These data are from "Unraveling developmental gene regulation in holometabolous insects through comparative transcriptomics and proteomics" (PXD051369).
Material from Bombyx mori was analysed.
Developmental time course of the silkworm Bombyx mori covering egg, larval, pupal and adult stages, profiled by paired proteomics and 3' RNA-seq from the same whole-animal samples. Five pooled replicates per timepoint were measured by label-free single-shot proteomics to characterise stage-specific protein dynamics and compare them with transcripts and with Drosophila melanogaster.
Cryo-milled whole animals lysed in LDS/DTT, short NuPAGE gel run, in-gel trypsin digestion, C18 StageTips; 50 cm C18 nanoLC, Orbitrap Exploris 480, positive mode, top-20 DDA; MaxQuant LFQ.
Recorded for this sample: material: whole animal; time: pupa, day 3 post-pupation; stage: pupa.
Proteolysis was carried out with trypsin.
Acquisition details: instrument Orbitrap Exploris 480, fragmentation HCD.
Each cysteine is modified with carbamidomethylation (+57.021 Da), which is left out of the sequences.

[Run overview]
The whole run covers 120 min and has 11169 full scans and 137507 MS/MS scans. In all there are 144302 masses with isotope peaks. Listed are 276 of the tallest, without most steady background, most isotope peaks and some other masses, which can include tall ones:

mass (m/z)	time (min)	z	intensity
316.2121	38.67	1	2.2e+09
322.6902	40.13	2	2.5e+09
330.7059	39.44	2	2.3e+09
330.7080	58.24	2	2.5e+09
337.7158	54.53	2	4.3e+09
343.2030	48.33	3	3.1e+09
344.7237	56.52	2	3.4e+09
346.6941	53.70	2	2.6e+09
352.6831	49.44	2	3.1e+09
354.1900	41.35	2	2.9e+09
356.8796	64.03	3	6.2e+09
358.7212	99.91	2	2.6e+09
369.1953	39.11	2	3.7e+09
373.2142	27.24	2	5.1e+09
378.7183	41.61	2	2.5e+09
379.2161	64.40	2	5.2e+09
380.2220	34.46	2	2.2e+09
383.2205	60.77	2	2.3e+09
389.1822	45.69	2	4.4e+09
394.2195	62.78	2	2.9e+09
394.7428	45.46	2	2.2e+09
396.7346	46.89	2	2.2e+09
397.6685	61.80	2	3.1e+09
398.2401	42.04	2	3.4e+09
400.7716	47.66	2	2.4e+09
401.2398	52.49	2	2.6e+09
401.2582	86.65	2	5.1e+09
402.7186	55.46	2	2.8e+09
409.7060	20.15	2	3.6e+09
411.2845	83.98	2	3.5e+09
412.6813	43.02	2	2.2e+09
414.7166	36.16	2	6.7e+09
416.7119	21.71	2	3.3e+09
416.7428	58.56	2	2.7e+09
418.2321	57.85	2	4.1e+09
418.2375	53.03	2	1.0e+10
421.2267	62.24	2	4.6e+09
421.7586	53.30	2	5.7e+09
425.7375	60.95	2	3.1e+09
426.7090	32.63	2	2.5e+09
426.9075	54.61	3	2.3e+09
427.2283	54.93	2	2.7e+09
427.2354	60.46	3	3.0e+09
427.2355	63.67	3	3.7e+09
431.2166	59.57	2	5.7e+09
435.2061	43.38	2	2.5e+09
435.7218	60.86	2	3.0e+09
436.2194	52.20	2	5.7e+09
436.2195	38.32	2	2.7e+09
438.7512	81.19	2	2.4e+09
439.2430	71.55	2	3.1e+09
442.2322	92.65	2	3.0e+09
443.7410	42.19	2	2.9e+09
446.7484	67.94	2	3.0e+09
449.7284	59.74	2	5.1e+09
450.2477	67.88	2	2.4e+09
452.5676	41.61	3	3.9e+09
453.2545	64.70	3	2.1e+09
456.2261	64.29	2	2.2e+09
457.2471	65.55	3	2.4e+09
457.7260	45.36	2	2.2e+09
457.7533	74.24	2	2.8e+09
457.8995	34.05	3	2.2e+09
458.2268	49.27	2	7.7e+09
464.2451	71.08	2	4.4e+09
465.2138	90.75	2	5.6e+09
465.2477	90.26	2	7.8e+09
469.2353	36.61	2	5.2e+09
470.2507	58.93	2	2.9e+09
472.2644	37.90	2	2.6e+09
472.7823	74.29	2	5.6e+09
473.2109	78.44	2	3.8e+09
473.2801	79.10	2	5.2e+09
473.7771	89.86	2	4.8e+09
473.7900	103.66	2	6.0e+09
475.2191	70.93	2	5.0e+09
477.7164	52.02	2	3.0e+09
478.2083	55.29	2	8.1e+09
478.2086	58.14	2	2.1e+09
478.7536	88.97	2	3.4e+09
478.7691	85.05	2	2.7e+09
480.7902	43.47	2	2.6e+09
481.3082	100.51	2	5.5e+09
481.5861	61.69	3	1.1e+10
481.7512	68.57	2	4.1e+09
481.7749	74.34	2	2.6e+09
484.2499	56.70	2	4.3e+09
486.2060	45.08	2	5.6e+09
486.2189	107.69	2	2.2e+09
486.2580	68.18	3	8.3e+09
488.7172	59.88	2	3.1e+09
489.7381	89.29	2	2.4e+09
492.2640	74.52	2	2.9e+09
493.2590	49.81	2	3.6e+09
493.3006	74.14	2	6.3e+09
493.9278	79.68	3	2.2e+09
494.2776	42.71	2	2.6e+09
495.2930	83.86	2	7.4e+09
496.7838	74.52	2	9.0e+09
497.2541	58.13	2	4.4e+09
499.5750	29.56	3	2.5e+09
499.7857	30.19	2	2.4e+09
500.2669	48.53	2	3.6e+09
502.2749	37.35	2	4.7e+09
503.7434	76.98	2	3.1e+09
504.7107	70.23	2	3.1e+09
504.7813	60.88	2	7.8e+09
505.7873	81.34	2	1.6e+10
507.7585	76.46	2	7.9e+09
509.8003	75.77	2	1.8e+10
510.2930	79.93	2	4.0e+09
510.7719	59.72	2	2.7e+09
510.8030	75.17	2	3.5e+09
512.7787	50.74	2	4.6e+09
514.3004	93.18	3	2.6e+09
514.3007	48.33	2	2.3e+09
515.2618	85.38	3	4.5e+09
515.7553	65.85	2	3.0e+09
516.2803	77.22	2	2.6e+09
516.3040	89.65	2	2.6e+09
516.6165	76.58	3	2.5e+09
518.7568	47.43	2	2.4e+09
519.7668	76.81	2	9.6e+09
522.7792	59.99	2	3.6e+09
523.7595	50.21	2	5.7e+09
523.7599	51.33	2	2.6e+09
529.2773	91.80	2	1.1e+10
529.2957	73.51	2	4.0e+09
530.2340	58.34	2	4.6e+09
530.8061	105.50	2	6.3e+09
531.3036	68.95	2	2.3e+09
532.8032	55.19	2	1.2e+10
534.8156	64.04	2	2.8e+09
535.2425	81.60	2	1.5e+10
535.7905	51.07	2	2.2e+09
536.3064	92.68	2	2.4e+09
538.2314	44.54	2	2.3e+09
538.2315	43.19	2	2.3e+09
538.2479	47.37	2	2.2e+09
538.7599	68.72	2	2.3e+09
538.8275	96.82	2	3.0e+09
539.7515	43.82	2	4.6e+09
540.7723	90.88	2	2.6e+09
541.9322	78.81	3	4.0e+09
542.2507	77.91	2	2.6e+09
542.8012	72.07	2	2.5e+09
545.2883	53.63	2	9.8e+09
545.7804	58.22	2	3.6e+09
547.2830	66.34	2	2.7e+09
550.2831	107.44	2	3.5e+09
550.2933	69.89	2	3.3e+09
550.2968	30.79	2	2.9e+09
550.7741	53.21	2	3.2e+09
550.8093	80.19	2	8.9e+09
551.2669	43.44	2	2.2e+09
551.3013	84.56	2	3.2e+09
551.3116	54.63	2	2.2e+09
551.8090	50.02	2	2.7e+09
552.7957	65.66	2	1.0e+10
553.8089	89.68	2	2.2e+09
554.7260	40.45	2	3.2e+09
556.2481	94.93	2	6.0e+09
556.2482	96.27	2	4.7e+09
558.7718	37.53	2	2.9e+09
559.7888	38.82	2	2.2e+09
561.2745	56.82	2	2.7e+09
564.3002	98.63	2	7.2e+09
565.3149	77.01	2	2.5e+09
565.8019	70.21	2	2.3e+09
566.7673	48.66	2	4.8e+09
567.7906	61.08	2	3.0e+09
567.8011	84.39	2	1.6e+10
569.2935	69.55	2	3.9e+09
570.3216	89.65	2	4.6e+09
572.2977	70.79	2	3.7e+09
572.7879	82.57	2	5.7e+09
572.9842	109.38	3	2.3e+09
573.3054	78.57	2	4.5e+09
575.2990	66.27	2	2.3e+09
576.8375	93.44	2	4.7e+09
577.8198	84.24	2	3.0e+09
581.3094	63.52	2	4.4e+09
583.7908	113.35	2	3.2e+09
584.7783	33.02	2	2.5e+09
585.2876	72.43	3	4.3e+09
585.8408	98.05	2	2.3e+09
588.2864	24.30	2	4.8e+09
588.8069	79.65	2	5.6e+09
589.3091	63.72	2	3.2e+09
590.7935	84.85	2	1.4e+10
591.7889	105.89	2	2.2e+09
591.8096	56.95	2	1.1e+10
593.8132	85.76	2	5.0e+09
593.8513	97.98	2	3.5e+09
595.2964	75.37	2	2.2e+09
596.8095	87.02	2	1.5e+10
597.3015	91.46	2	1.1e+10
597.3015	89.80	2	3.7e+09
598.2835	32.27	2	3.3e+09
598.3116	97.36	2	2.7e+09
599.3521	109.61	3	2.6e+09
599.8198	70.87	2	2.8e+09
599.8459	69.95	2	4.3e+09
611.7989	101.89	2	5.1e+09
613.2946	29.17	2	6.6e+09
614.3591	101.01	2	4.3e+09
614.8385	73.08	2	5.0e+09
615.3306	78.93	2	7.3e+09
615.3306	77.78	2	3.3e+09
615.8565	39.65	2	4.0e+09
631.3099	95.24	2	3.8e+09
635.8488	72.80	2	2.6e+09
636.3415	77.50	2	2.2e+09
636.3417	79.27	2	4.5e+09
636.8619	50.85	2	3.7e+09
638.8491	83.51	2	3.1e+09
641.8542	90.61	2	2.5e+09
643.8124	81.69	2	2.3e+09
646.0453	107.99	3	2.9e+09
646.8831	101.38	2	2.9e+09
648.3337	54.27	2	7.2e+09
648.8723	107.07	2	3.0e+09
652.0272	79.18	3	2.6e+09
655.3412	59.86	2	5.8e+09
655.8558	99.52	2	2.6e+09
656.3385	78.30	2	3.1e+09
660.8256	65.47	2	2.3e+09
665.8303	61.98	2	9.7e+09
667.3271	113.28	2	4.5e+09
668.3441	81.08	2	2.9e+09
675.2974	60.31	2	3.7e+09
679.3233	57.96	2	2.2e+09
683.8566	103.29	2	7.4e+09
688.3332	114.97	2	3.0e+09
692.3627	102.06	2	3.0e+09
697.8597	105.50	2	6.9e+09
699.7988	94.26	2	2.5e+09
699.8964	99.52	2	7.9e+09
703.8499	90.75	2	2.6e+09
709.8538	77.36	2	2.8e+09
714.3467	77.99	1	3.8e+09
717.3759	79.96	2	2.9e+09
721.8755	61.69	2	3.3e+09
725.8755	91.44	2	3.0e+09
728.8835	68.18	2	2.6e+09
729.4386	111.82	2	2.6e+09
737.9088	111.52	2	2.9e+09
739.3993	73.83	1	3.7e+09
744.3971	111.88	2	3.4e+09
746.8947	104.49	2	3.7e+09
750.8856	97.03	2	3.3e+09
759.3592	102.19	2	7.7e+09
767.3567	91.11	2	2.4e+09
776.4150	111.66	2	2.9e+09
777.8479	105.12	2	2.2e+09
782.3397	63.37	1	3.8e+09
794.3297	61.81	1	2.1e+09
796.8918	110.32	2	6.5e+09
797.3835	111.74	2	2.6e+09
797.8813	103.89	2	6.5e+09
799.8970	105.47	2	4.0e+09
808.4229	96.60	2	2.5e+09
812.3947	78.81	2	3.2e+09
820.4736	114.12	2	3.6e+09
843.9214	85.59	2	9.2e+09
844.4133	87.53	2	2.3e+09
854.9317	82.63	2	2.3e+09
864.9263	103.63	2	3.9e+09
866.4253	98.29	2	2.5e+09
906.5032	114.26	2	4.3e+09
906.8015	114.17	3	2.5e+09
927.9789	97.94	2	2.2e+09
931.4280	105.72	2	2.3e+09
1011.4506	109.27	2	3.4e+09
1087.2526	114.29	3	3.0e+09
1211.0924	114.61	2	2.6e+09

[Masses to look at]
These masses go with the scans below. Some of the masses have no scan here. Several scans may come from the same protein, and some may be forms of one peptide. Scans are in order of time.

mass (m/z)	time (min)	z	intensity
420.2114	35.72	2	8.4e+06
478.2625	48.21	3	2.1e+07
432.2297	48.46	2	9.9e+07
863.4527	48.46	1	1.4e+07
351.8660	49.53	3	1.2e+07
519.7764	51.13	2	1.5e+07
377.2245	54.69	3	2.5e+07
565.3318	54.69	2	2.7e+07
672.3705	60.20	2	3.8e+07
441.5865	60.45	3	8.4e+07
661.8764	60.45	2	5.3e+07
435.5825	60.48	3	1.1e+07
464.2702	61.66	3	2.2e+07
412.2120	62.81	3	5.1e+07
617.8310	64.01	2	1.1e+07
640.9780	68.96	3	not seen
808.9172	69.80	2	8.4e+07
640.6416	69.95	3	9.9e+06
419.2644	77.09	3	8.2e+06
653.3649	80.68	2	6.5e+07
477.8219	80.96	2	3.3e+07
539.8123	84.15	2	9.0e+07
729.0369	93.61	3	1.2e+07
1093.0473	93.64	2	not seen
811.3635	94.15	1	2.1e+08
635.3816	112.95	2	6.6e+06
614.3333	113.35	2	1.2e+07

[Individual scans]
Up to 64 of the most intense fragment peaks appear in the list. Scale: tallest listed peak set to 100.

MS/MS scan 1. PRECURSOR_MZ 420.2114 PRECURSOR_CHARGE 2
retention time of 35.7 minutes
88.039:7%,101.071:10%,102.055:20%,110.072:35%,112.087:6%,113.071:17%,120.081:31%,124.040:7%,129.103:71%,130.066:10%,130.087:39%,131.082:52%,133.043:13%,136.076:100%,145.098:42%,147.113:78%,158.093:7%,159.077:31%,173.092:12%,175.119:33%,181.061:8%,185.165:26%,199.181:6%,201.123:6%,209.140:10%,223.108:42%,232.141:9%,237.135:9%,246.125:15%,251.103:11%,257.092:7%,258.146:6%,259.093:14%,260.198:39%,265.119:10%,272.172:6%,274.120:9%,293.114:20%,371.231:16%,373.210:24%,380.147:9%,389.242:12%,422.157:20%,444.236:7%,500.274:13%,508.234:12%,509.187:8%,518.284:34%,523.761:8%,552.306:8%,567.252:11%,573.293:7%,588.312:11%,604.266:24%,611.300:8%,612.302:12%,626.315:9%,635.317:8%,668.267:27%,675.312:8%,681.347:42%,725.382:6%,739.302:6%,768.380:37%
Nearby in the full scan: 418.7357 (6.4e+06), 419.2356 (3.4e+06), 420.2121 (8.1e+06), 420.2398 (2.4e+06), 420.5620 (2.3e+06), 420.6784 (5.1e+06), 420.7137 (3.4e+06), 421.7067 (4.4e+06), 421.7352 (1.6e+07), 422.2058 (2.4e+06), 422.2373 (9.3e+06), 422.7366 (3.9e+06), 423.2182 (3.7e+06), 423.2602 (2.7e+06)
Assignments:
147.113,y1
260.198,y2
389.242,y3
518.284,y4
681.347,y5
768.380,y6
159.077,b2
129.103,y1-H2O
130.087,y1-NH3
371.231,y3-H2O
500.274,y4-H2O
131.082,a2
380.147,internal SYE
422.157,internal YEE
509.187,internal SYEE
102.055,imm(E)
136.076,imm(Y)
Best candidate: ASYEELK (prob. 0.95)
Protein: mRNA export protein (692969, Q2F5M2)

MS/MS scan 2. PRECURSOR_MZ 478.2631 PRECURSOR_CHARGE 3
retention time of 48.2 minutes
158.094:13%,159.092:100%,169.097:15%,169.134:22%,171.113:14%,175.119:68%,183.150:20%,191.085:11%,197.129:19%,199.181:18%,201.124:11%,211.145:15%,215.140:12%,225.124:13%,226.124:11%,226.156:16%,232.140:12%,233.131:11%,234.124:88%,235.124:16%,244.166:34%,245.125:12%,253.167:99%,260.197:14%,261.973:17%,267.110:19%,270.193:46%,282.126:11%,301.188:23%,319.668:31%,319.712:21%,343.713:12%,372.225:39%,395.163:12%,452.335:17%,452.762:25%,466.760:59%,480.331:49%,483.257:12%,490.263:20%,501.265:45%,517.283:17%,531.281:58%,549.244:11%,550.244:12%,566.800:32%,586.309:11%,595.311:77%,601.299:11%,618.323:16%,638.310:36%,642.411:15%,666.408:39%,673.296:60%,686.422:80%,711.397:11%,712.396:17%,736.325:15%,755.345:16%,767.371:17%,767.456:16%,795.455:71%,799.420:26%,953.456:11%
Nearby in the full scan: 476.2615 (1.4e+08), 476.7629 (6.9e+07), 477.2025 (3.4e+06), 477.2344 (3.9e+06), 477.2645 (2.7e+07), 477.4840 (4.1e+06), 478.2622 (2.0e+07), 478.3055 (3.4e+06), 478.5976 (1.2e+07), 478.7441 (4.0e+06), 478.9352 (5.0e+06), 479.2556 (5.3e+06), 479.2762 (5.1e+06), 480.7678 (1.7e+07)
Assignments:
244.166,y2
301.188,y3
372.225,y4
501.265,y5
319.668,y6++
767.371,y7
953.456,y8
270.193,b2
480.331,b4
666.408,b5
795.455,b6
466.760,b7++
531.281,b8++
566.800,b9++
595.311,b10++
226.156,y2-H2O
483.257,y5-H2O
253.167,b2-NH3
175.119,b3-H2O++
586.309,b10-H2O++
452.335,a4
767.456,a6
183.150,internal PL-CO
211.145,internal PL
267.110,internal EH
159.092,imm(W)
Best candidate: LRPLWEHEAGPK (prob. 0.99)
Protein: Mitochondrial pyruvate carrier (693092, Q2F627)

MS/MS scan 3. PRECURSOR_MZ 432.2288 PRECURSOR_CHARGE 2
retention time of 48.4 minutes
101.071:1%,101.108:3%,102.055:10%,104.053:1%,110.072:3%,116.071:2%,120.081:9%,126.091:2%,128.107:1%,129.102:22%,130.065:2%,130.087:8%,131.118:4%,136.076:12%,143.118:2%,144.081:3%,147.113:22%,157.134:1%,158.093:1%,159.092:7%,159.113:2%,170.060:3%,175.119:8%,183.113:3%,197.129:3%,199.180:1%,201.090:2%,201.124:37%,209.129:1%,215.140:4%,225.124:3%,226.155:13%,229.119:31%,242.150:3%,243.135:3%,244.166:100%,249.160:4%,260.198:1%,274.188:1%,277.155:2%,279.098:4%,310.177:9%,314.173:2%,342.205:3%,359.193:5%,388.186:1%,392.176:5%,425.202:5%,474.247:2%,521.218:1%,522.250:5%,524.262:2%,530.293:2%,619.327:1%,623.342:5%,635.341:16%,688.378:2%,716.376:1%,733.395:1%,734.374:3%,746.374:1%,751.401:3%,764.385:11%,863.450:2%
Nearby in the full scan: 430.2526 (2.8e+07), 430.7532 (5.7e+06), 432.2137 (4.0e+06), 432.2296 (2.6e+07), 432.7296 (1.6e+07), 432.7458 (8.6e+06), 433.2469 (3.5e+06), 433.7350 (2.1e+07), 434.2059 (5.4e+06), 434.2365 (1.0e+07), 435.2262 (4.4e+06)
Assignments:
147.113,y1
244.166,y2
359.193,y3
635.341,y5
764.385,y6
229.119,b2
342.205,b3
129.102,y1-H2O
130.087,y1-NH3
226.155,y2-H2O
746.374,y6-H2O
201.124,a2
863.450,precursor
215.140,internal EL-CO
225.124,internal EL-H2O
243.135,internal EL
249.160,internal LY-CO
277.155,internal LY
279.098,internal YD
101.108,imm(K)
102.055,imm(E)
136.076,imm(Y)
Best candidate: VELYDPK (prob. 0.95)
Protein: Transmembrane emp24 protein transport domain containing 9 (733126, Q1HPQ2)

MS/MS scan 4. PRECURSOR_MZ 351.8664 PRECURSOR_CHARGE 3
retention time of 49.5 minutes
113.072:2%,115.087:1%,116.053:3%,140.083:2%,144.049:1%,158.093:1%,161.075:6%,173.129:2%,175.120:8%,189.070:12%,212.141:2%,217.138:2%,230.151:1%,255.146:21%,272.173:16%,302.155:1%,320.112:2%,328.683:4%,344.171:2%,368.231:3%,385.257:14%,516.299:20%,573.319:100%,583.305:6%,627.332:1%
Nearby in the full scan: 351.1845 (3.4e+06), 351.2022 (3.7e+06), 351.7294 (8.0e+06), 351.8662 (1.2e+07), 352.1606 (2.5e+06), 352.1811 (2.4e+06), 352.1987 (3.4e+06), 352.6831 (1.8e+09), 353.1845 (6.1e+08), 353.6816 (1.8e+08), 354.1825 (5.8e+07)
Assignments: no ion series assigned
Best candidate: no peptide assigned

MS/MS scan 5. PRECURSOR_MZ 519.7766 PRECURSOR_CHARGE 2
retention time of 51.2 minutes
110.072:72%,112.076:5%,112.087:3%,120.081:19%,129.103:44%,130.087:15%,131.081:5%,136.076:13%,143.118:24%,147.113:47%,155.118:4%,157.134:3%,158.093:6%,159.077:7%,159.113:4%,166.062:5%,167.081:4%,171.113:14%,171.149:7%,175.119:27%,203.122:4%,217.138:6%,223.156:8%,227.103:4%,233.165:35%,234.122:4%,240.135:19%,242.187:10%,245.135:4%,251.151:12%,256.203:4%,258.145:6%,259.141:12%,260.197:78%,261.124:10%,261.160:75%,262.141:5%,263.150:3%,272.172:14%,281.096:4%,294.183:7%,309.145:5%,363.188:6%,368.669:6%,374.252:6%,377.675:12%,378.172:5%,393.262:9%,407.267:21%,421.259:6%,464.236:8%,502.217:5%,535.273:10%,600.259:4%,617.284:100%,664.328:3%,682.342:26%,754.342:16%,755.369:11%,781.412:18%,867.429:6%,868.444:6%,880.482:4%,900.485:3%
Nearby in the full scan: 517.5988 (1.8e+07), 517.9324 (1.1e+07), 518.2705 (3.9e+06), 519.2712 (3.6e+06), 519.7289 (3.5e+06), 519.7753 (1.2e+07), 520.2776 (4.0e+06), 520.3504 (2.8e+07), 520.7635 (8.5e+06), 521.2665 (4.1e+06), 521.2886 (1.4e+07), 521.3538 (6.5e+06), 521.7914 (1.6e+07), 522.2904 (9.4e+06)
Assignments:
147.113,y1
262.141,y2
363.188,y3
464.236,y4
535.273,y5
682.342,y6
781.412,y7
880.482,y8
159.077,b2
258.145,b3
129.103,y1-H2O
130.087,y1-NH3
664.328,y6-H2O
240.135,b3-H2O
131.081,a2
120.081,imm(F)
Best candidate: ASVVFATTDK (prob. 0.99)
Protein: Short-chain specific acyl-CoA dehydrogenase, mitochondrial (101743734, A0A8R1WHD0)

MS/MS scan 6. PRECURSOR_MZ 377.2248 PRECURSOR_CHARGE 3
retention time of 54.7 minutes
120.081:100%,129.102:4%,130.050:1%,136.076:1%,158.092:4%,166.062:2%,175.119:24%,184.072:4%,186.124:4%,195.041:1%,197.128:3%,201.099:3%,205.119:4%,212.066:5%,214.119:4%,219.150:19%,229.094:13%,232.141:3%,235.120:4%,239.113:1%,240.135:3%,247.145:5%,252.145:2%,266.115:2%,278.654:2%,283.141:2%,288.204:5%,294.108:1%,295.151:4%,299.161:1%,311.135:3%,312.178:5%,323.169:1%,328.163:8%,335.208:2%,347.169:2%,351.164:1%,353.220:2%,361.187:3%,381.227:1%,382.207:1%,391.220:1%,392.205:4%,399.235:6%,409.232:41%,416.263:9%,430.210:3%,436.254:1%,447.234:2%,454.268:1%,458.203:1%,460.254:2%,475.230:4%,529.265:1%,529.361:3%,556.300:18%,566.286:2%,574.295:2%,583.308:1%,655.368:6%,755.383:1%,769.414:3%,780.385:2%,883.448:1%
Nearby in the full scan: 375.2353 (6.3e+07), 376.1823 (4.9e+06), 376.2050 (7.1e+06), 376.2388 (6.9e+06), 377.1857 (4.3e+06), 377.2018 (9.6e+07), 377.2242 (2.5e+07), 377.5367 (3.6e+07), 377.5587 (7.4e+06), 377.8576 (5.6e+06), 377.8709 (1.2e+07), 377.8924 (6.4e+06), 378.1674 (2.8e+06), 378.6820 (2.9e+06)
Assignments:
175.119,y1
288.204,y2
416.263,y3
158.092,y1-NH3
399.235,y3-NH3
240.135,b2-H2O
353.220,b3-H2O
454.268,b4-H2O
583.308,b5-H2O
Best candidate: EKLTELQLR (prob. 0.90)
Protein: Transmembrane emp24 protein transport domain containing 9 (733126, Q1HPQ2)
Further peaks fit a co-eluting peptide: FVNNVFPHR (3+), giving b2 247.145, y2 312.178, b3 361.187, y3 409.232, b4 475.230, y4 556.300, b5 574.295, y5 655.368, y6 769.414, y7 883.448

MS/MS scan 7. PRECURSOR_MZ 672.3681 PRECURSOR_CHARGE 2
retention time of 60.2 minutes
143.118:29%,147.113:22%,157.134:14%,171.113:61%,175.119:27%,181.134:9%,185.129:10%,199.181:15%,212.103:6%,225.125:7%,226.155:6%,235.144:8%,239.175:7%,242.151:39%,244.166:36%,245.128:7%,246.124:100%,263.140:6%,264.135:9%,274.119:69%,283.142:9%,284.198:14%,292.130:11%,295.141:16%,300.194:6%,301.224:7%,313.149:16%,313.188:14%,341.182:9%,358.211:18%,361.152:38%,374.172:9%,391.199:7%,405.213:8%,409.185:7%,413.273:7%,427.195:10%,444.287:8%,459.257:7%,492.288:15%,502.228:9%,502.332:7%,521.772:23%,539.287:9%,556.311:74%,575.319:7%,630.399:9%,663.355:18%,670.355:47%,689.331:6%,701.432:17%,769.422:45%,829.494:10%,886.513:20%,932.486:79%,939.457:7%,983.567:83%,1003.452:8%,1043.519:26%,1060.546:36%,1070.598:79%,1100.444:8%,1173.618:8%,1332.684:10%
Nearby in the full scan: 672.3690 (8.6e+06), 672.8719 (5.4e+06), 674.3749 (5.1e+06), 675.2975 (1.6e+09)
Assignments:
147.113,y1
244.166,y2
358.211,y3
459.257,y4
556.311,y5
670.355,y6
769.422,y7
932.486,y8
1060.546,y9
171.113,b2
284.198,b3
575.319,b5
226.155,y2-H2O
341.182,y3-NH3
539.287,y5-NH3
1043.519,y9-NH3
521.772,y9-H2O++
143.118,a2
157.134,internal AI-CO
185.129,internal AI
212.103,internal NP
235.144,internal YV-CO
242.151,internal IQ
263.140,internal YV
264.135,internal QY-CO
292.130,internal QY
295.141,internal NPT-H2O
313.149,internal NPT
313.188,internal AIQ
391.199,internal QYV
405.213,internal IQY
427.195,internal NPTN
Best candidate: VAIQYVNPTNPK (prob. 0.99)
Protein: mRNA export protein (692969, Q2F5M2)

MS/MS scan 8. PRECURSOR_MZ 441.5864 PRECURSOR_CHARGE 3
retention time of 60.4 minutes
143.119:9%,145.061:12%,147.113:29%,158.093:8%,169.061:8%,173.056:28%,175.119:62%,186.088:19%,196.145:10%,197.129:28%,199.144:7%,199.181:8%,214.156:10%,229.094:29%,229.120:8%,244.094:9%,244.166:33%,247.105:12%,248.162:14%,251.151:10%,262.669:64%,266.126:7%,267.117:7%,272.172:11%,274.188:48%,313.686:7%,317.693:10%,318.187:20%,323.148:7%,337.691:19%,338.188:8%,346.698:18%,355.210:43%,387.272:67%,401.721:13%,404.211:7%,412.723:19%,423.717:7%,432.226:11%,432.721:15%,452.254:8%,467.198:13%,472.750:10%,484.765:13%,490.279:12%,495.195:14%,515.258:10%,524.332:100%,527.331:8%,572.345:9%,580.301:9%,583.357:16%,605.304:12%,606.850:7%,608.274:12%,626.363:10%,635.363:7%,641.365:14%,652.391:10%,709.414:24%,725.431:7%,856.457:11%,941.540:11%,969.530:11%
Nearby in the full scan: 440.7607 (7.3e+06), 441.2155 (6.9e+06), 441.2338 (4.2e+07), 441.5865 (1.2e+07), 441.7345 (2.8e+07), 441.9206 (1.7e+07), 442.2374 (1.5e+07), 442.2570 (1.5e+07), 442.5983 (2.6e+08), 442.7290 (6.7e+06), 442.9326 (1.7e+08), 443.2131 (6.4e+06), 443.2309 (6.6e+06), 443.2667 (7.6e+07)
Assignments:
147.113,y1
248.162,y2
626.363,y5
313.686,y5++
725.431,y6
484.765,y8++
452.254,b4-H2O
472.750,b8-H2O++
214.156,a2
Best candidate: QLLDQVHQITK (prob. 0.90)
Protein: Transmembrane emp24 protein transport domain containing 9 (733126, Q1HPQ2)

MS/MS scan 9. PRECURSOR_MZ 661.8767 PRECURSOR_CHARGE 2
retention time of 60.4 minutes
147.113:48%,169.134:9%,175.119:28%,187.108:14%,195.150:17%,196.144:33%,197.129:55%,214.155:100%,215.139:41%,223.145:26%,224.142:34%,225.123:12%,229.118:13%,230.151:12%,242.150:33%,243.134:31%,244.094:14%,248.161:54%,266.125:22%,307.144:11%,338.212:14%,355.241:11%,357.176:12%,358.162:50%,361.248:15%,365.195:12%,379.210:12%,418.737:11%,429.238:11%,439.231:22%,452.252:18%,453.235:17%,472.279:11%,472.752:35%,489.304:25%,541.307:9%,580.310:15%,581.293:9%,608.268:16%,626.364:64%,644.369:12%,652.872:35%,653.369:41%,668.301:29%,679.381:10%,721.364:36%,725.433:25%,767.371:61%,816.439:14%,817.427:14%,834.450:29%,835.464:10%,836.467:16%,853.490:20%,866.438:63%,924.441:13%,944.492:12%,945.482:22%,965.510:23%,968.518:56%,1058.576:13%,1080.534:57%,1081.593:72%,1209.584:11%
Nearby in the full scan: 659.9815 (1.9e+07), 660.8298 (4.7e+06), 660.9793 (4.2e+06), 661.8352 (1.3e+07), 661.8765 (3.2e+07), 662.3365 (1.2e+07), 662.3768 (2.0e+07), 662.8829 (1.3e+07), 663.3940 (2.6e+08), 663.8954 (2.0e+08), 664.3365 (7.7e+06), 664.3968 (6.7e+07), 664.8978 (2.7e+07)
The same neutral mass as scan 8, at another charge and at about the same time. Shared peaks include that scan's y1, y2, y5 and y6.
Assignments:
147.113,y1
248.161,y2
361.248,y3
489.304,y4
626.364,y5
725.433,y6
853.490,y7
968.518,y8
1081.593,y9
541.307,y9++
242.150,b2
834.450,b7
230.151,y2-H2O
472.279,y4-NH3
836.467,y7-NH3
418.737,y7-NH3++
224.142,b2-H2O
225.123,b2-NH3
338.212,b3-NH3
452.252,b4-H2O
453.235,b4-NH3
580.310,b5-H2O
581.293,b5-NH3
679.381,b6-H2O
816.439,b7-H2O
817.427,b7-NH3
944.492,b8-H2O
945.482,b8-NH3
472.752,b8-H2O++
214.155,a2
652.872,precursor-H2O++
653.369,precursor-NH3++
197.129,internal IT-H2O
215.139,internal IT
229.118,internal LD
244.094,internal DQ
266.125,internal HQ
357.176,internal LDQ
365.195,internal QVH
379.210,internal HQI
Best candidate: QLLDQVHQITK (prob. 0.99)
Protein: Transmembrane emp24 protein transport domain containing 9 (733126, Q1HPQ2)
Further peaks fit a co-eluting peptide: LEDVVVNDTYR (2+), giving y1 175.119, b2 243.134, b3 358.162, y3 439.231, y5 668.301, y6 767.371, y7 866.438, y8 965.510, y9 1080.534, y10 1209.584

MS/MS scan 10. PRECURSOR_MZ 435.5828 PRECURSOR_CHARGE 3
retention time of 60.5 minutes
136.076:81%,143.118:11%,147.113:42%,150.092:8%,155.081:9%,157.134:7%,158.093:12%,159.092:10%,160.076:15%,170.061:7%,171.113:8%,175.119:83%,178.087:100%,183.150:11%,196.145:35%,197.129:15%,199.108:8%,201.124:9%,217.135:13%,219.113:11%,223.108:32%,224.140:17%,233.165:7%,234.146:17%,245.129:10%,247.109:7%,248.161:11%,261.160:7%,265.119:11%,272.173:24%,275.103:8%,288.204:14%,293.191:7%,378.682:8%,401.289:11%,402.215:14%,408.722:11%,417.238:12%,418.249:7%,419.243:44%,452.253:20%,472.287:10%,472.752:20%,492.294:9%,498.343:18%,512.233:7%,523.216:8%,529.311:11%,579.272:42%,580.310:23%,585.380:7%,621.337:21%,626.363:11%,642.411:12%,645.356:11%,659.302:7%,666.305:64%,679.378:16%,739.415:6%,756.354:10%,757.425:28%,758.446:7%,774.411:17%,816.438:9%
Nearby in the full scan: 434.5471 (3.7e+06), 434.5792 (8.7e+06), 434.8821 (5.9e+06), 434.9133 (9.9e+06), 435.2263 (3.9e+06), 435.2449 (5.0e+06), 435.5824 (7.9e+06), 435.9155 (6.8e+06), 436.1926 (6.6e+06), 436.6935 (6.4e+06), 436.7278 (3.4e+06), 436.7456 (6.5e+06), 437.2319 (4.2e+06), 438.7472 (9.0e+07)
Relative to scan 8, the neutral mass is about 18.01 Da lighter. Recurring here: scan 8's y1, y2 and y5.
Assignments:
147.113,y1
248.161,y2
626.363,y5
452.253,b4
580.310,b5
679.378,b6
816.438,b7
408.722,b7++
472.752,b8++
224.140,b2-H2O
Best candidate: QLLD(-18.01)QVHQITK (prob. 0.70)
Protein: Transmembrane emp24 protein transport domain containing 9 (733126, Q1HPQ2), if the peptide is right

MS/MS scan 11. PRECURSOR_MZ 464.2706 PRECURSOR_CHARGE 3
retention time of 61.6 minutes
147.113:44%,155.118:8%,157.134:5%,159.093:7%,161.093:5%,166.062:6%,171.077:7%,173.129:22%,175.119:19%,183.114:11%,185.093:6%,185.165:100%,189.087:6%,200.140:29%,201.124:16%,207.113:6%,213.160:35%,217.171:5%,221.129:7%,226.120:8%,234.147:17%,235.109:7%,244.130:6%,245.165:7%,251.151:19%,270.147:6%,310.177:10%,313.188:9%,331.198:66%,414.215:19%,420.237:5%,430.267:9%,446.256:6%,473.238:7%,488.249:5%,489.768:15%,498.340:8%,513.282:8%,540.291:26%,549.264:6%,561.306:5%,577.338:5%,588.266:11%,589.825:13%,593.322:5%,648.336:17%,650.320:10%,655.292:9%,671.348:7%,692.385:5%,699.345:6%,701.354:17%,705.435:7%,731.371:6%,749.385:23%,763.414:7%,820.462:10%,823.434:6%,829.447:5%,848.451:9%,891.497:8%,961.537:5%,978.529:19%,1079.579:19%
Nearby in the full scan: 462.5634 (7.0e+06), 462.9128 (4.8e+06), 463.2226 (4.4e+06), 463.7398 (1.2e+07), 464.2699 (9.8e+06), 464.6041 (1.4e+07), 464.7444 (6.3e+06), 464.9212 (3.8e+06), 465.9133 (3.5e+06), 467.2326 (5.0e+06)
Assignments:
147.113,y1
234.147,y2
331.198,y3
430.267,y4
577.338,y5
705.435,y6
820.462,y7
891.497,y8
446.256,y8++
978.529,y9
489.768,y9++
1079.579,y10
540.291,y10++
589.825,y11++
213.160,b2
961.537,b9
313.188,y3-H2O
185.165,a2
161.093,internal TS-CO
171.077,internal TS-H2O
173.129,internal VT-CO
183.114,internal VT-H2O
185.093,internal PS
189.087,internal TS
201.124,internal VT
244.130,internal DK
Best candidate: VLVTSADKFVPSK (prob. 0.99)
Protein: Mitochondrial pyruvate carrier (693092, Q2F627)

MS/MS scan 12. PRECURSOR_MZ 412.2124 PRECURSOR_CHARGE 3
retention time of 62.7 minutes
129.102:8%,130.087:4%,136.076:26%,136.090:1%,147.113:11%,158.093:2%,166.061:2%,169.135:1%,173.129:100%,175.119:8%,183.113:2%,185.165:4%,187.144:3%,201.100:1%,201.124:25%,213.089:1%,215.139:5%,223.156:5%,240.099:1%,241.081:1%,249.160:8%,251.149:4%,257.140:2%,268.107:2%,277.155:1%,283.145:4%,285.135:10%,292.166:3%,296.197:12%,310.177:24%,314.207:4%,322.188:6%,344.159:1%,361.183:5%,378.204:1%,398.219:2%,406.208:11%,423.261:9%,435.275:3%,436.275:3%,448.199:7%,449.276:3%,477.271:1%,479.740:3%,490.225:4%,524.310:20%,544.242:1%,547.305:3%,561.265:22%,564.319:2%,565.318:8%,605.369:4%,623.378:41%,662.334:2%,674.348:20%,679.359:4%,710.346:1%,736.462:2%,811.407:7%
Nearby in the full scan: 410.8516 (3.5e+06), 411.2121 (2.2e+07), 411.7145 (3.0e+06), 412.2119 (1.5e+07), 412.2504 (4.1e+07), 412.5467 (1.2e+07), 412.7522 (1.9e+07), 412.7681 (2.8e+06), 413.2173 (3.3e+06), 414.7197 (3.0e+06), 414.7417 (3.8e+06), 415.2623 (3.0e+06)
Assignments:
175.119,y1
361.183,y3
490.225,y4
561.265,y5
674.348,y6
811.407,y7
406.208,y7++
479.740,y8++
277.155,b2
158.093,y1-NH3
344.159,y3-NH3
544.242,y5-NH3
249.160,a2
322.188,internal HIA
398.219,internal FHI
448.199,internal YFH
136.076,imm(Y)
Best candidate: LYFHIAEGER (prob. 0.99)
Protein: Transmembrane emp24 protein transport domain containing 9 (733126, Q1HPQ2)

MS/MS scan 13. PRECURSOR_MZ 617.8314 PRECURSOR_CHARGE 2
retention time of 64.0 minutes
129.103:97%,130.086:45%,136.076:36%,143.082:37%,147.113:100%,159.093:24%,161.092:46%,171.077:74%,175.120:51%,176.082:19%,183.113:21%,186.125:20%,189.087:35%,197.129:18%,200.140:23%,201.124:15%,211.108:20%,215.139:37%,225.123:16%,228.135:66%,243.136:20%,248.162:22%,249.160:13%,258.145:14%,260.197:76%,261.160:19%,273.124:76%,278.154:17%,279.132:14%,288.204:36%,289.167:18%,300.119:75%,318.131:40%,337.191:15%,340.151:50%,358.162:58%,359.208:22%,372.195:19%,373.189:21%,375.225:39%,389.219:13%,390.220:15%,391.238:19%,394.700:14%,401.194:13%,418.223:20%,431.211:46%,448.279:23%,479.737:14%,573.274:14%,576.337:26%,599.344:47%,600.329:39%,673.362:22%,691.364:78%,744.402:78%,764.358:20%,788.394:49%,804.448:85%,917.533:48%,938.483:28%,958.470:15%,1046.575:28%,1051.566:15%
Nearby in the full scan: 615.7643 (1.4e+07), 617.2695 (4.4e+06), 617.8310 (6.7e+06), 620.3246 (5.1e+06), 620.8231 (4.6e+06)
Assignments:
147.113,y1
248.162,y2
448.279,y4
576.337,y5
691.364,y6
804.448,y7
917.533,y8
1046.575,y9
189.087,b2
318.131,b3
431.211,b4
129.103,y1-H2O
130.086,y1-NH3
171.077,b2-H2O
300.119,b3-H2O
161.092,a2
Best candidate: STELLDQSLTK (prob. 0.99)
Protein: mRNA export protein (692969, Q2F5M2)

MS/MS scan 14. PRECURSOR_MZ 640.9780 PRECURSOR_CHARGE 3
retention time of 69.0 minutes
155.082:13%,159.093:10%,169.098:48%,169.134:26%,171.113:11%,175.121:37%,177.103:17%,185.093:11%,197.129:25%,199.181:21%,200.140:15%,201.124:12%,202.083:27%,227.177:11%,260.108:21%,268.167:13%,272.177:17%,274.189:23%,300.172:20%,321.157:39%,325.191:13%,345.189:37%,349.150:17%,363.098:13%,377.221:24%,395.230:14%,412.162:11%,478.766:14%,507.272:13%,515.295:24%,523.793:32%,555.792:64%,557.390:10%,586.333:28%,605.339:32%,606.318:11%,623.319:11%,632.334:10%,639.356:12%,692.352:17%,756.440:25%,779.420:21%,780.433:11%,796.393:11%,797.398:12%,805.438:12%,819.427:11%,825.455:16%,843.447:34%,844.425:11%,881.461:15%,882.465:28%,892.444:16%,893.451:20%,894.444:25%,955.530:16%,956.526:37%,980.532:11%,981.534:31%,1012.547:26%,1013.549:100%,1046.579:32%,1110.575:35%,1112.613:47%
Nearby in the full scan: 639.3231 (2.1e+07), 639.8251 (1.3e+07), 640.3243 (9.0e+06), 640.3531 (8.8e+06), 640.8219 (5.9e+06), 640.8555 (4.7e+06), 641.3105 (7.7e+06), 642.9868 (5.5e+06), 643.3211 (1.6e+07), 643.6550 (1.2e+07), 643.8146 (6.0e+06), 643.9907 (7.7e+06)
Assignments:
175.121,y1
274.189,y2
639.356,y5
507.272,y9++
1110.575,y10
555.792,y10++
606.318,y11++
202.083,b3
349.150,b4
779.420,y7-CH4SO
1046.579,y10-CH4SO
523.793,y10-CH4SO++
321.157,a4
Best candidate: SGGFMQTTPGIGM(+15.99)HVEVR as its M+1 isotope (prob. 0.80) or SGGFMQTTP(+15.99)GIGMHVEVR as its M+1 isotope (prob. 0.10)
Protein: Transmembrane emp24 protein transport domain containing 9 (733126, Q1HPQ2)

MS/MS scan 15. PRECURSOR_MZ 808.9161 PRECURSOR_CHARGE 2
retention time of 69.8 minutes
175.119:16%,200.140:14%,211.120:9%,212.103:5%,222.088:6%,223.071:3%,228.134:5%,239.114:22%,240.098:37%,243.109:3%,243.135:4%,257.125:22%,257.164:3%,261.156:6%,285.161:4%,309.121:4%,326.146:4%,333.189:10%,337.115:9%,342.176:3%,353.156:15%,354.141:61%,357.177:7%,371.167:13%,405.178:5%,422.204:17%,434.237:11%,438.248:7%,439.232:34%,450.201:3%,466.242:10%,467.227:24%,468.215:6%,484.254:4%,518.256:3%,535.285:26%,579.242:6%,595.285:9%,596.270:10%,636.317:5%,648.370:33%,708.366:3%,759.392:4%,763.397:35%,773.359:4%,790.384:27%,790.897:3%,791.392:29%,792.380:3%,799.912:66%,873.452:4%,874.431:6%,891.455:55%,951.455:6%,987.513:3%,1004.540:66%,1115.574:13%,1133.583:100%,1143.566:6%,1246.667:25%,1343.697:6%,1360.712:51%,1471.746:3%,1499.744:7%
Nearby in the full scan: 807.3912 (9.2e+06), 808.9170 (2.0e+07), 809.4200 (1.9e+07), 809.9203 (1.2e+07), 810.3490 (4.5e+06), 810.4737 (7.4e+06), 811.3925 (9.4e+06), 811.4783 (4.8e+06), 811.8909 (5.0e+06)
Assignments:
175.119,y1
333.189,y3
434.237,y4
535.285,y5
648.370,y6
763.397,y7
891.455,y8
1004.540,y9
1133.583,y10
1246.667,y11
1360.712,y12
257.125,b2
371.167,b3
484.254,b4
518.256,y5-NH3
873.452,y8-H2O
874.431,y8-NH3
987.513,y9-NH3
1115.574,y10-H2O
1471.746,y13-NH3
239.114,b2-H2O
240.098,b2-NH3
353.156,b3-H2O
354.141,b3-NH3
466.242,b4-H2O
467.227,b4-NH3
595.285,b5-H2O
596.270,b5-NH3
708.366,b6-H2O
951.455,b8-H2O
799.912,precursor-H2O++
200.140,internal NI-CO
228.134,internal NI
243.109,internal QN
243.135,internal IE
357.177,internal NIE
Best candidate: QQNIELQDITTGTR (prob. 0.75)

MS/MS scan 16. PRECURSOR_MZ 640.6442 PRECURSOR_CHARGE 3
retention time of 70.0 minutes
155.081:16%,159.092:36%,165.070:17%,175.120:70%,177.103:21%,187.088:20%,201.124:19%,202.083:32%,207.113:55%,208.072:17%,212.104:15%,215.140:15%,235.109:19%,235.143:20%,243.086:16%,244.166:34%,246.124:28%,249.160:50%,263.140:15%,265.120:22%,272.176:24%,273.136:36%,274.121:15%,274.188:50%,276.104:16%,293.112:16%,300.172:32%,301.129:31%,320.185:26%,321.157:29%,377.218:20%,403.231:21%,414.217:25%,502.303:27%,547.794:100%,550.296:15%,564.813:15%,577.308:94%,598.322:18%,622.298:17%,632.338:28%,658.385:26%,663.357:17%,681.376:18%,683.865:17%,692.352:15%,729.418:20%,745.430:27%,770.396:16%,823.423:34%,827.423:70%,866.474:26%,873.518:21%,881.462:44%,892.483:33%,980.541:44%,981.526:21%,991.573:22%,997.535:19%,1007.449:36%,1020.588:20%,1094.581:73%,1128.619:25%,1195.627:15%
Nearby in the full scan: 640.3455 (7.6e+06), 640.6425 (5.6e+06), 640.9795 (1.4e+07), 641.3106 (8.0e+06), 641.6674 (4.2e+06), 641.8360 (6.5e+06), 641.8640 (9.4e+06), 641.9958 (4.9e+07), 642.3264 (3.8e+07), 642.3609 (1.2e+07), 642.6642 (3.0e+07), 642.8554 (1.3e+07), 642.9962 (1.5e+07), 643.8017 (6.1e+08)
Assignments:
175.120,y1
274.188,y2
403.231,y3
502.303,y4
320.185,y5++
770.396,y6
827.423,y7
414.217,y7++
997.535,y9
1094.581,y10
547.794,y10++
1195.627,y11
598.322,y11++
202.083,b3
Best candidate: SGGFM(+15.99)QTTPGIGMHVEVR (prob. 0.99)
Protein: Transmembrane emp24 protein transport domain containing 9 (733126, Q1HPQ2)

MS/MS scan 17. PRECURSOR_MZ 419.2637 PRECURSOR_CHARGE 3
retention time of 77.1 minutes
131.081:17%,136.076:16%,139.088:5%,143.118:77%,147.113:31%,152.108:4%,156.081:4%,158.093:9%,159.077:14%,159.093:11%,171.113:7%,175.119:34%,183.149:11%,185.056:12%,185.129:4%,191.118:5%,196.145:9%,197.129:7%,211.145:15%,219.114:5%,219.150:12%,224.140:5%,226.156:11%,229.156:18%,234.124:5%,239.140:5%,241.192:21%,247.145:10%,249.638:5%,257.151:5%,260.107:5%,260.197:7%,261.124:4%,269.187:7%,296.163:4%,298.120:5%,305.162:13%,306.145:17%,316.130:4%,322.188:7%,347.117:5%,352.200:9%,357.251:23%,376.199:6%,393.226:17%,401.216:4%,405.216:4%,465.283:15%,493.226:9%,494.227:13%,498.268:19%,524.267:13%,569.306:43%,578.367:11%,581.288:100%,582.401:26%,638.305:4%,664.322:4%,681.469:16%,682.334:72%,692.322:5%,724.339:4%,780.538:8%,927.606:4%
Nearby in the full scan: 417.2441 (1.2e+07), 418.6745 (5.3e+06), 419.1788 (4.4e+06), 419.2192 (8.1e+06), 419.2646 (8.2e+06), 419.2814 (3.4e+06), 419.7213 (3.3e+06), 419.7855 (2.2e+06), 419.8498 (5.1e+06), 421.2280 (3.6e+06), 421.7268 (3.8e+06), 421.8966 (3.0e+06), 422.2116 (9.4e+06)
Assignments:
147.113,y1
260.197,y2
357.251,y3
582.401,y5
681.469,y6
780.538,y7
927.606,y8
171.113,b2
143.118,a2
306.145,internal SAF
405.216,internal SAFV
Best candidate: GISAFVVPKPIK (prob. 0.99)
Protein: Short-chain specific acyl-CoA dehydrogenase, mitochondrial (101743734, A0A8R1WHD0)

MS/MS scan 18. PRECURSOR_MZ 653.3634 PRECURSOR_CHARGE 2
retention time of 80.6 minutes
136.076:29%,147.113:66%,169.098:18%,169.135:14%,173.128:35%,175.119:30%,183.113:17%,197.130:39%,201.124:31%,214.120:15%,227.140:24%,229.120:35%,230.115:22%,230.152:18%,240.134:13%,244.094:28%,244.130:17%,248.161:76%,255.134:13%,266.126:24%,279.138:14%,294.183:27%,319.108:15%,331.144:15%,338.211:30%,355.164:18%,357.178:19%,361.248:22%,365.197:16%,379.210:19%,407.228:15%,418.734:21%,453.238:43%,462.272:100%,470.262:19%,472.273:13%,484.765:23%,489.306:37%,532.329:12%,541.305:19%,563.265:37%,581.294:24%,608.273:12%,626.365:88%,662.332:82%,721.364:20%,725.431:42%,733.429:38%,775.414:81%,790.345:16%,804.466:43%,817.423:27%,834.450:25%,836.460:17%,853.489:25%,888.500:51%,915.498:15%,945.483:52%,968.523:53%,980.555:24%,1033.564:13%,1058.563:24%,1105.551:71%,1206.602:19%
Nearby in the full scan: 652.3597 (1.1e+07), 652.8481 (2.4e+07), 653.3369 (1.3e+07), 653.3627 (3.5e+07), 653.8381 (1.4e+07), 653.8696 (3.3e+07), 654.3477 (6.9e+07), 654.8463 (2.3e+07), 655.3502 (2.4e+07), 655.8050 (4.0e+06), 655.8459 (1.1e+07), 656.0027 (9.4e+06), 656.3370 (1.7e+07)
Against scan 8, this peptide measures about 17.03 Da lighter. Recurring here: that scan's y1, y2, y5, y6 and y8++.
Assignments:
147.113,y1
248.161,y2
361.248,y3
489.306,y4
626.365,y5
725.431,y6
853.489,y7
968.523,y8
484.765,y8++
541.305,y9++
338.211,b3
453.238,b4
581.294,b5
817.423,b7
945.483,b8
1058.563,b9
230.152,y2-H2O
472.273,y4-NH3
836.460,y7-NH3
418.734,y7-NH3++
197.130,a2
357.178,internal LDQ
365.197,internal QVH
379.210,internal HQI
470.262,internal LLDQ
Best candidate: (-17.03)-QLLDQVHQITK (prob. 0.99)
Protein: Transmembrane emp24 protein transport domain containing 9 (733126, Q1HPQ2)
Further peaks fit a co-eluting peptide: DGVTQAGTLPAFK (2+), giving y2 294.183, y4 462.272, y7 733.429, y8 804.466, y10 1033.564

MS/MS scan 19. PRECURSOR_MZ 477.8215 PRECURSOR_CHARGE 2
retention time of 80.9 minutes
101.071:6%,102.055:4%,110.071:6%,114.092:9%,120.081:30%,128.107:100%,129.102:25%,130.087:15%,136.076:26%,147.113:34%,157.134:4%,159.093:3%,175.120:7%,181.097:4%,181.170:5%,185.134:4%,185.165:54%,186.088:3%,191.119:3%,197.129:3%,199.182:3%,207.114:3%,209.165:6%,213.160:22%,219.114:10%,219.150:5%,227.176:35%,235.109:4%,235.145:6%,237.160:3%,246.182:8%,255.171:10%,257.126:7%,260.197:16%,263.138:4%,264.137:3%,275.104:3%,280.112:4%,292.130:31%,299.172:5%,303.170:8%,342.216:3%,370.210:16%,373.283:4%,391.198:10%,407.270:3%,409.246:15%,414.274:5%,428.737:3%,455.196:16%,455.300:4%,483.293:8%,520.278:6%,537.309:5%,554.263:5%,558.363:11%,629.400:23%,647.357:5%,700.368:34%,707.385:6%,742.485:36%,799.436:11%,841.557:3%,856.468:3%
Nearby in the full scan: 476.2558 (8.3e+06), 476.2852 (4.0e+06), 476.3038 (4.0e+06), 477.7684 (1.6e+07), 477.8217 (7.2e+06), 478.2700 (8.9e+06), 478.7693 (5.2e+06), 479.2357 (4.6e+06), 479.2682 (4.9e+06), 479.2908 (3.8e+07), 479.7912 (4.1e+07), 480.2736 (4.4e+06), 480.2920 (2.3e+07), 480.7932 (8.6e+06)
Assignments:
147.113,y1
260.197,y2
373.283,y3
558.363,y5
629.400,y6
742.485,y7
841.557,y8
213.160,b2
129.102,y1-H2O
130.087,y1-NH3
185.165,a2
257.126,internal AGQ
299.172,internal GQL
370.210,internal IAGQ
101.071,imm(Q)
Best candidate: LVIAGQLIK (prob. 0.99)
Protein: Short-chain specific acyl-CoA dehydrogenase, mitochondrial (101743734, A0A8R1WHD0)

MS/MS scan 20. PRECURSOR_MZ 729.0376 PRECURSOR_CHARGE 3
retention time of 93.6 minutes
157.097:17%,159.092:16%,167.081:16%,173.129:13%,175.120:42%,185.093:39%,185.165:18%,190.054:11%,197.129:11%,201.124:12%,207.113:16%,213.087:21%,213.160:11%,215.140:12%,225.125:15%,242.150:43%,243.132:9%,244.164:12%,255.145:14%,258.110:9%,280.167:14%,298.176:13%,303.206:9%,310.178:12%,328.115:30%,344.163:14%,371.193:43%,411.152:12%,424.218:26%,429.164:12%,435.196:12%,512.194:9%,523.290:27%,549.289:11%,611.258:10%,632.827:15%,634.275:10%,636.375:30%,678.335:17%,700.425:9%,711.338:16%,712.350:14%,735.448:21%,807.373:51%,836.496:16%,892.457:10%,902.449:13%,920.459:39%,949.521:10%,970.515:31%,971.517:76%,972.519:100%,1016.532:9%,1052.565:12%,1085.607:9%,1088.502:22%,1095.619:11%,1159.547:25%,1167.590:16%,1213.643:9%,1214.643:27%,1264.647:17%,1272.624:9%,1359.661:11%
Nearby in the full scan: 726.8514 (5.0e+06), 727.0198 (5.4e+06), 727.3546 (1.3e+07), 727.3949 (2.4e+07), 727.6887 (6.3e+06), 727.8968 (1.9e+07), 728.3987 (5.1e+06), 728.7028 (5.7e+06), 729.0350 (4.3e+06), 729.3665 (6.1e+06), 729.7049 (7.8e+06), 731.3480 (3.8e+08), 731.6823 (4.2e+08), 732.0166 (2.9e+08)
Assignments:
310.178,y2
424.218,y3
523.290,y4
636.375,y5
735.448,y6
836.496,y7
1052.565,y9
1167.590,y10
1264.647,y11
632.827,y11++
549.289,b4
678.335,b5
807.373,b6
920.459,b7
902.449,b7-H2O
328.115,internal PDD
429.164,internal PDDT
Best candidate: KCFIEEIPDDTTVIVNYK as its M+1 isotope (prob. 0.99)
Protein: Transmembrane emp24 protein transport domain containing 9 (733126, Q1HPQ2)

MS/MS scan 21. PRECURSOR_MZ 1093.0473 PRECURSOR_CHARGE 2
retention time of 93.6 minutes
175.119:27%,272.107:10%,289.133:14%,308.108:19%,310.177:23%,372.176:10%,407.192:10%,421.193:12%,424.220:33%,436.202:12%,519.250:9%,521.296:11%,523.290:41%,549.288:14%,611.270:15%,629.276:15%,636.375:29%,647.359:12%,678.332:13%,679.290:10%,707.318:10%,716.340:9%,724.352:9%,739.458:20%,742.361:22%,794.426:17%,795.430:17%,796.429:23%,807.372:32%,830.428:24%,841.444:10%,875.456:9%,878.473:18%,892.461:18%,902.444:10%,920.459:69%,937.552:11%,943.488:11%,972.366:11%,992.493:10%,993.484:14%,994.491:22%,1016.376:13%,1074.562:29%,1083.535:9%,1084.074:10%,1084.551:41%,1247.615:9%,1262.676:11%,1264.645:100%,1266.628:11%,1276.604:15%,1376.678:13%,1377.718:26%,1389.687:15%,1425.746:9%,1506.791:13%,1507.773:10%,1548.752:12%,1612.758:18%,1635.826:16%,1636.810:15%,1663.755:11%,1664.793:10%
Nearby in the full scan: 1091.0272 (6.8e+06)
Assignments:
310.177,y2
424.220,y3
523.290,y4
636.375,y5
937.552,y8
1264.645,y11
1377.718,y12
1506.791,y13
1635.826,y14
289.133,b2
436.202,b3
549.288,b4
678.332,b5
807.372,b6
920.459,b7
1548.752,b13
407.192,y3-NH3
1247.615,y11-NH3
272.107,b2-NH3
902.444,b7-H2O
716.340,b12-H2O++
521.296,a4
892.461,a7
1083.535,precursor-H2O++
308.108,internal CF
372.176,internal IEE
421.193,internal CFI
519.250,internal FIEE
Best candidate: KCFIEEIPDDTTVIVNYK as its M+1 isotope (prob. 0.99)
Protein: Transmembrane emp24 protein transport domain containing 9 (733126, Q1HPQ2)

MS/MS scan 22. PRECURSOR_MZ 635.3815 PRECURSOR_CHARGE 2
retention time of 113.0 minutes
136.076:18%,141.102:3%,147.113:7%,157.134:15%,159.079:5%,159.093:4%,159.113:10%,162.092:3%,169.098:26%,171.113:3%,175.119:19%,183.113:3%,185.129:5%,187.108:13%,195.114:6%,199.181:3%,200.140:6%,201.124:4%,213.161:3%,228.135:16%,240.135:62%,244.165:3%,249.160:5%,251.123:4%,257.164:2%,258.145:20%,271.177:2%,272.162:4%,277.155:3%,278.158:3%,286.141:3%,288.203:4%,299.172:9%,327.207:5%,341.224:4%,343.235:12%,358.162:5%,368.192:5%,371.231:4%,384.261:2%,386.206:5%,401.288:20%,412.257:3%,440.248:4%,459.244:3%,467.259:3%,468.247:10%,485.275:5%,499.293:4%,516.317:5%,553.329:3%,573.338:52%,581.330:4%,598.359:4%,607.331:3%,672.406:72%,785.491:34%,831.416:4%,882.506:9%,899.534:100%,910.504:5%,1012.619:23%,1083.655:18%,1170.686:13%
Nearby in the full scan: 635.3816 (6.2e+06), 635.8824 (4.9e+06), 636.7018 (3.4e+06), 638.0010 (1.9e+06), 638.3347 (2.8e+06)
Assignments:
175.119,y1
288.203,y2
401.288,y3
516.317,y4
573.338,y5
672.406,y6
785.491,y7
899.534,y8
1012.619,y9
1083.655,y10
1170.686,y11
187.108,b2
258.145,b3
371.231,b4
485.275,b5
598.359,b6
271.177,y2-NH3
384.261,y3-NH3
499.293,y4-NH3
882.506,y8-NH3
169.098,b2-H2O
240.135,b3-H2O
467.259,b5-H2O
468.247,b5-NH3
581.330,b6-NH3
159.113,a2
343.235,a4
157.134,internal AI-CO
185.129,internal AI
200.140,internal IN-CO
213.161,internal LV
228.135,internal IN
272.162,internal SAI
286.141,internal GDL
299.172,internal AIN
386.206,internal SAIN
412.257,internal AINL
Best candidate: VSAINLVGDLLR (prob. 0.99)
Protein: NUDE domain-containing protein (A0A8R2C6E0)

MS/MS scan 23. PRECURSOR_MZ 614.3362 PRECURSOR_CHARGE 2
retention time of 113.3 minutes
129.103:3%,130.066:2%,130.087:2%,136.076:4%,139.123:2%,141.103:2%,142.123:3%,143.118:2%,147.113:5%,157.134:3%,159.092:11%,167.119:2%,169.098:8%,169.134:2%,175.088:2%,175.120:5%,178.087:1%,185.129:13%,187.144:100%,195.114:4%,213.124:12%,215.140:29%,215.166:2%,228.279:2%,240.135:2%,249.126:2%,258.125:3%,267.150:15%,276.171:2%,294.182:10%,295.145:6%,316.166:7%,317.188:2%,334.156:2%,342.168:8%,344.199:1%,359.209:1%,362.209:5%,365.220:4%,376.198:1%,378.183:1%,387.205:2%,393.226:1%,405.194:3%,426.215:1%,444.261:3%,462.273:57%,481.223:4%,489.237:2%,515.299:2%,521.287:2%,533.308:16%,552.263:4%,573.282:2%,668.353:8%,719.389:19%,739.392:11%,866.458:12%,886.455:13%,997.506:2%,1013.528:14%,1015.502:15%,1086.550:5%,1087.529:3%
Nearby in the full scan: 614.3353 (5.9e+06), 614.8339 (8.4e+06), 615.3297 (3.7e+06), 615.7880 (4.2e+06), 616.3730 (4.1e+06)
Assignments:
147.113,y1
294.182,y2
365.220,y3
462.273,y4
533.308,y5
719.389,y6
866.458,y7
1013.528,y8
215.140,b2
362.209,b3
129.103,y1-H2O
130.087,y1-NH3
276.171,y2-H2O
444.261,y4-H2O
344.199,b3-H2O
187.144,a2
141.103,internal AP-CO
169.098,internal AP
240.135,internal APA
258.125,internal WA
267.150,internal FF-CO
295.145,internal FF
316.166,internal PAF
334.156,internal FW
387.205,internal APAF
405.194,internal FWA
426.215,internal WAPA
481.223,internal FFW
552.263,internal FFWA
159.092,imm(W)
Best candidate: TIFFWAPAFK (prob. 0.90)
Protein: Mitochondrial pyruvate carrier (693092, Q2F627)

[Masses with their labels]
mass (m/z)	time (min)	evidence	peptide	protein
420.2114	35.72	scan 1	ASYEELK	mRNA export protein (Q2F5M2)
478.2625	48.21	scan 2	LRPLWEHEAGPK	Mitochondrial pyruvate carrier (Q2F627)
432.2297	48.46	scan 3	VELYDPK	Transmembrane emp24 protein transport domain containing 9 (Q1HPQ2)
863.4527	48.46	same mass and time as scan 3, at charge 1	VELYDPK	Transmembrane emp24 protein transport domain containing 9 (Q1HPQ2)
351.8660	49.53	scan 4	unknown	-
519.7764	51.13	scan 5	ASVVFATTDK	Short-chain specific acyl-CoA dehydrogenase, mitochondrial (A0A8R1WHD0)
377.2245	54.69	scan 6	EKLTELQLR	Transmembrane emp24 protein transport domain containing 9 (Q1HPQ2)
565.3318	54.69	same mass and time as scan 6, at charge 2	EKLTELQLR	Transmembrane emp24 protein transport domain containing 9 (Q1HPQ2)
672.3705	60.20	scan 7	VAIQYVNPTNPK	mRNA export protein (Q2F5M2)
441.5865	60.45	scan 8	QLLDQVHQITK	Transmembrane emp24 protein transport domain containing 9 (Q1HPQ2)
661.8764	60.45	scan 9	QLLDQVHQITK	Transmembrane emp24 protein transport domain containing 9 (Q1HPQ2)
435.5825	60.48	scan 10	QLLD(-18.01)QVHQITK (uncertain)	Transmembrane emp24 protein transport domain containing 9 (Q1HPQ2), if the peptide is right
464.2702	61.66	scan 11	VLVTSADKFVPSK	Mitochondrial pyruvate carrier (Q2F627)
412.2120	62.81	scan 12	LYFHIAEGER	Transmembrane emp24 protein transport domain containing 9 (Q1HPQ2)
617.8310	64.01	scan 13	STELLDQSLTK	mRNA export protein (Q2F5M2)
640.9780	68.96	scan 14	SGGFMQTTPGIGM(+15.99)HVEVR as its M+1 isotope (site uncertain)	Transmembrane emp24 protein transport domain containing 9 (Q1HPQ2)
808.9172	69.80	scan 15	QQNIELQDITTGTR (uncertain)	-
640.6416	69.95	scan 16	SGGFM(+15.99)QTTPGIGMHVEVR	Transmembrane emp24 protein transport domain containing 9 (Q1HPQ2)
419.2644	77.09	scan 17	GISAFVVPKPIK	Short-chain specific acyl-CoA dehydrogenase, mitochondrial (A0A8R1WHD0)
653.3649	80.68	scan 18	(-17.03)-QLLDQVHQITK	Transmembrane emp24 protein transport domain containing 9 (Q1HPQ2)
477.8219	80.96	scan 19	LVIAGQLIK	Short-chain specific acyl-CoA dehydrogenase, mitochondrial (A0A8R1WHD0)
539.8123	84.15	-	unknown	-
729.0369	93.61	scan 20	KCFIEEIPDDTTVIVNYK as its M+1 isotope	Transmembrane emp24 protein transport domain containing 9 (Q1HPQ2)
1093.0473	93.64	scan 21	KCFIEEIPDDTTVIVNYK as its M+1 isotope	Transmembrane emp24 protein transport domain containing 9 (Q1HPQ2)
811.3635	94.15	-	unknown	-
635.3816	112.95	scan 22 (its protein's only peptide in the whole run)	VSAINLVGDLLR	NUDE domain-containing protein (A0A8R2C6E0) (rests on one peptide)
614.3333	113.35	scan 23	TIFFWAPAFK	Mitochondrial pyruvate carrier (Q2F627)

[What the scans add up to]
- Scans 1, 7 and 13: 3 peptides of mRNA export protein (692969, Q2F5M2). These scans cover residues 227-238, 295-305 and 342-348 of its 353 residues.
- Scans 2, 11 and 23: 3 peptides of Mitochondrial pyruvate carrier (693092, Q2F627). These scans cover residues 7-41 of its 120 residues.
- Scans 3, 6, 8, 9, 12, 14, 16, 18, 20 and 21: 6 peptides of Transmembrane emp24 protein transport domain containing 9 (733126, Q1HPQ2). These scans cover residues 22-74, 141-149 and 152-162 of its 217 residues. Scan 10 may belong here too.
- Scans 5, 17 and 19: 3 peptides of Short-chain specific acyl-CoA dehydrogenase, mitochondrial (101743734, A0A8R1WHD0). These scans cover residues 189-198, 204-215 and 395-403 of its 408 residues.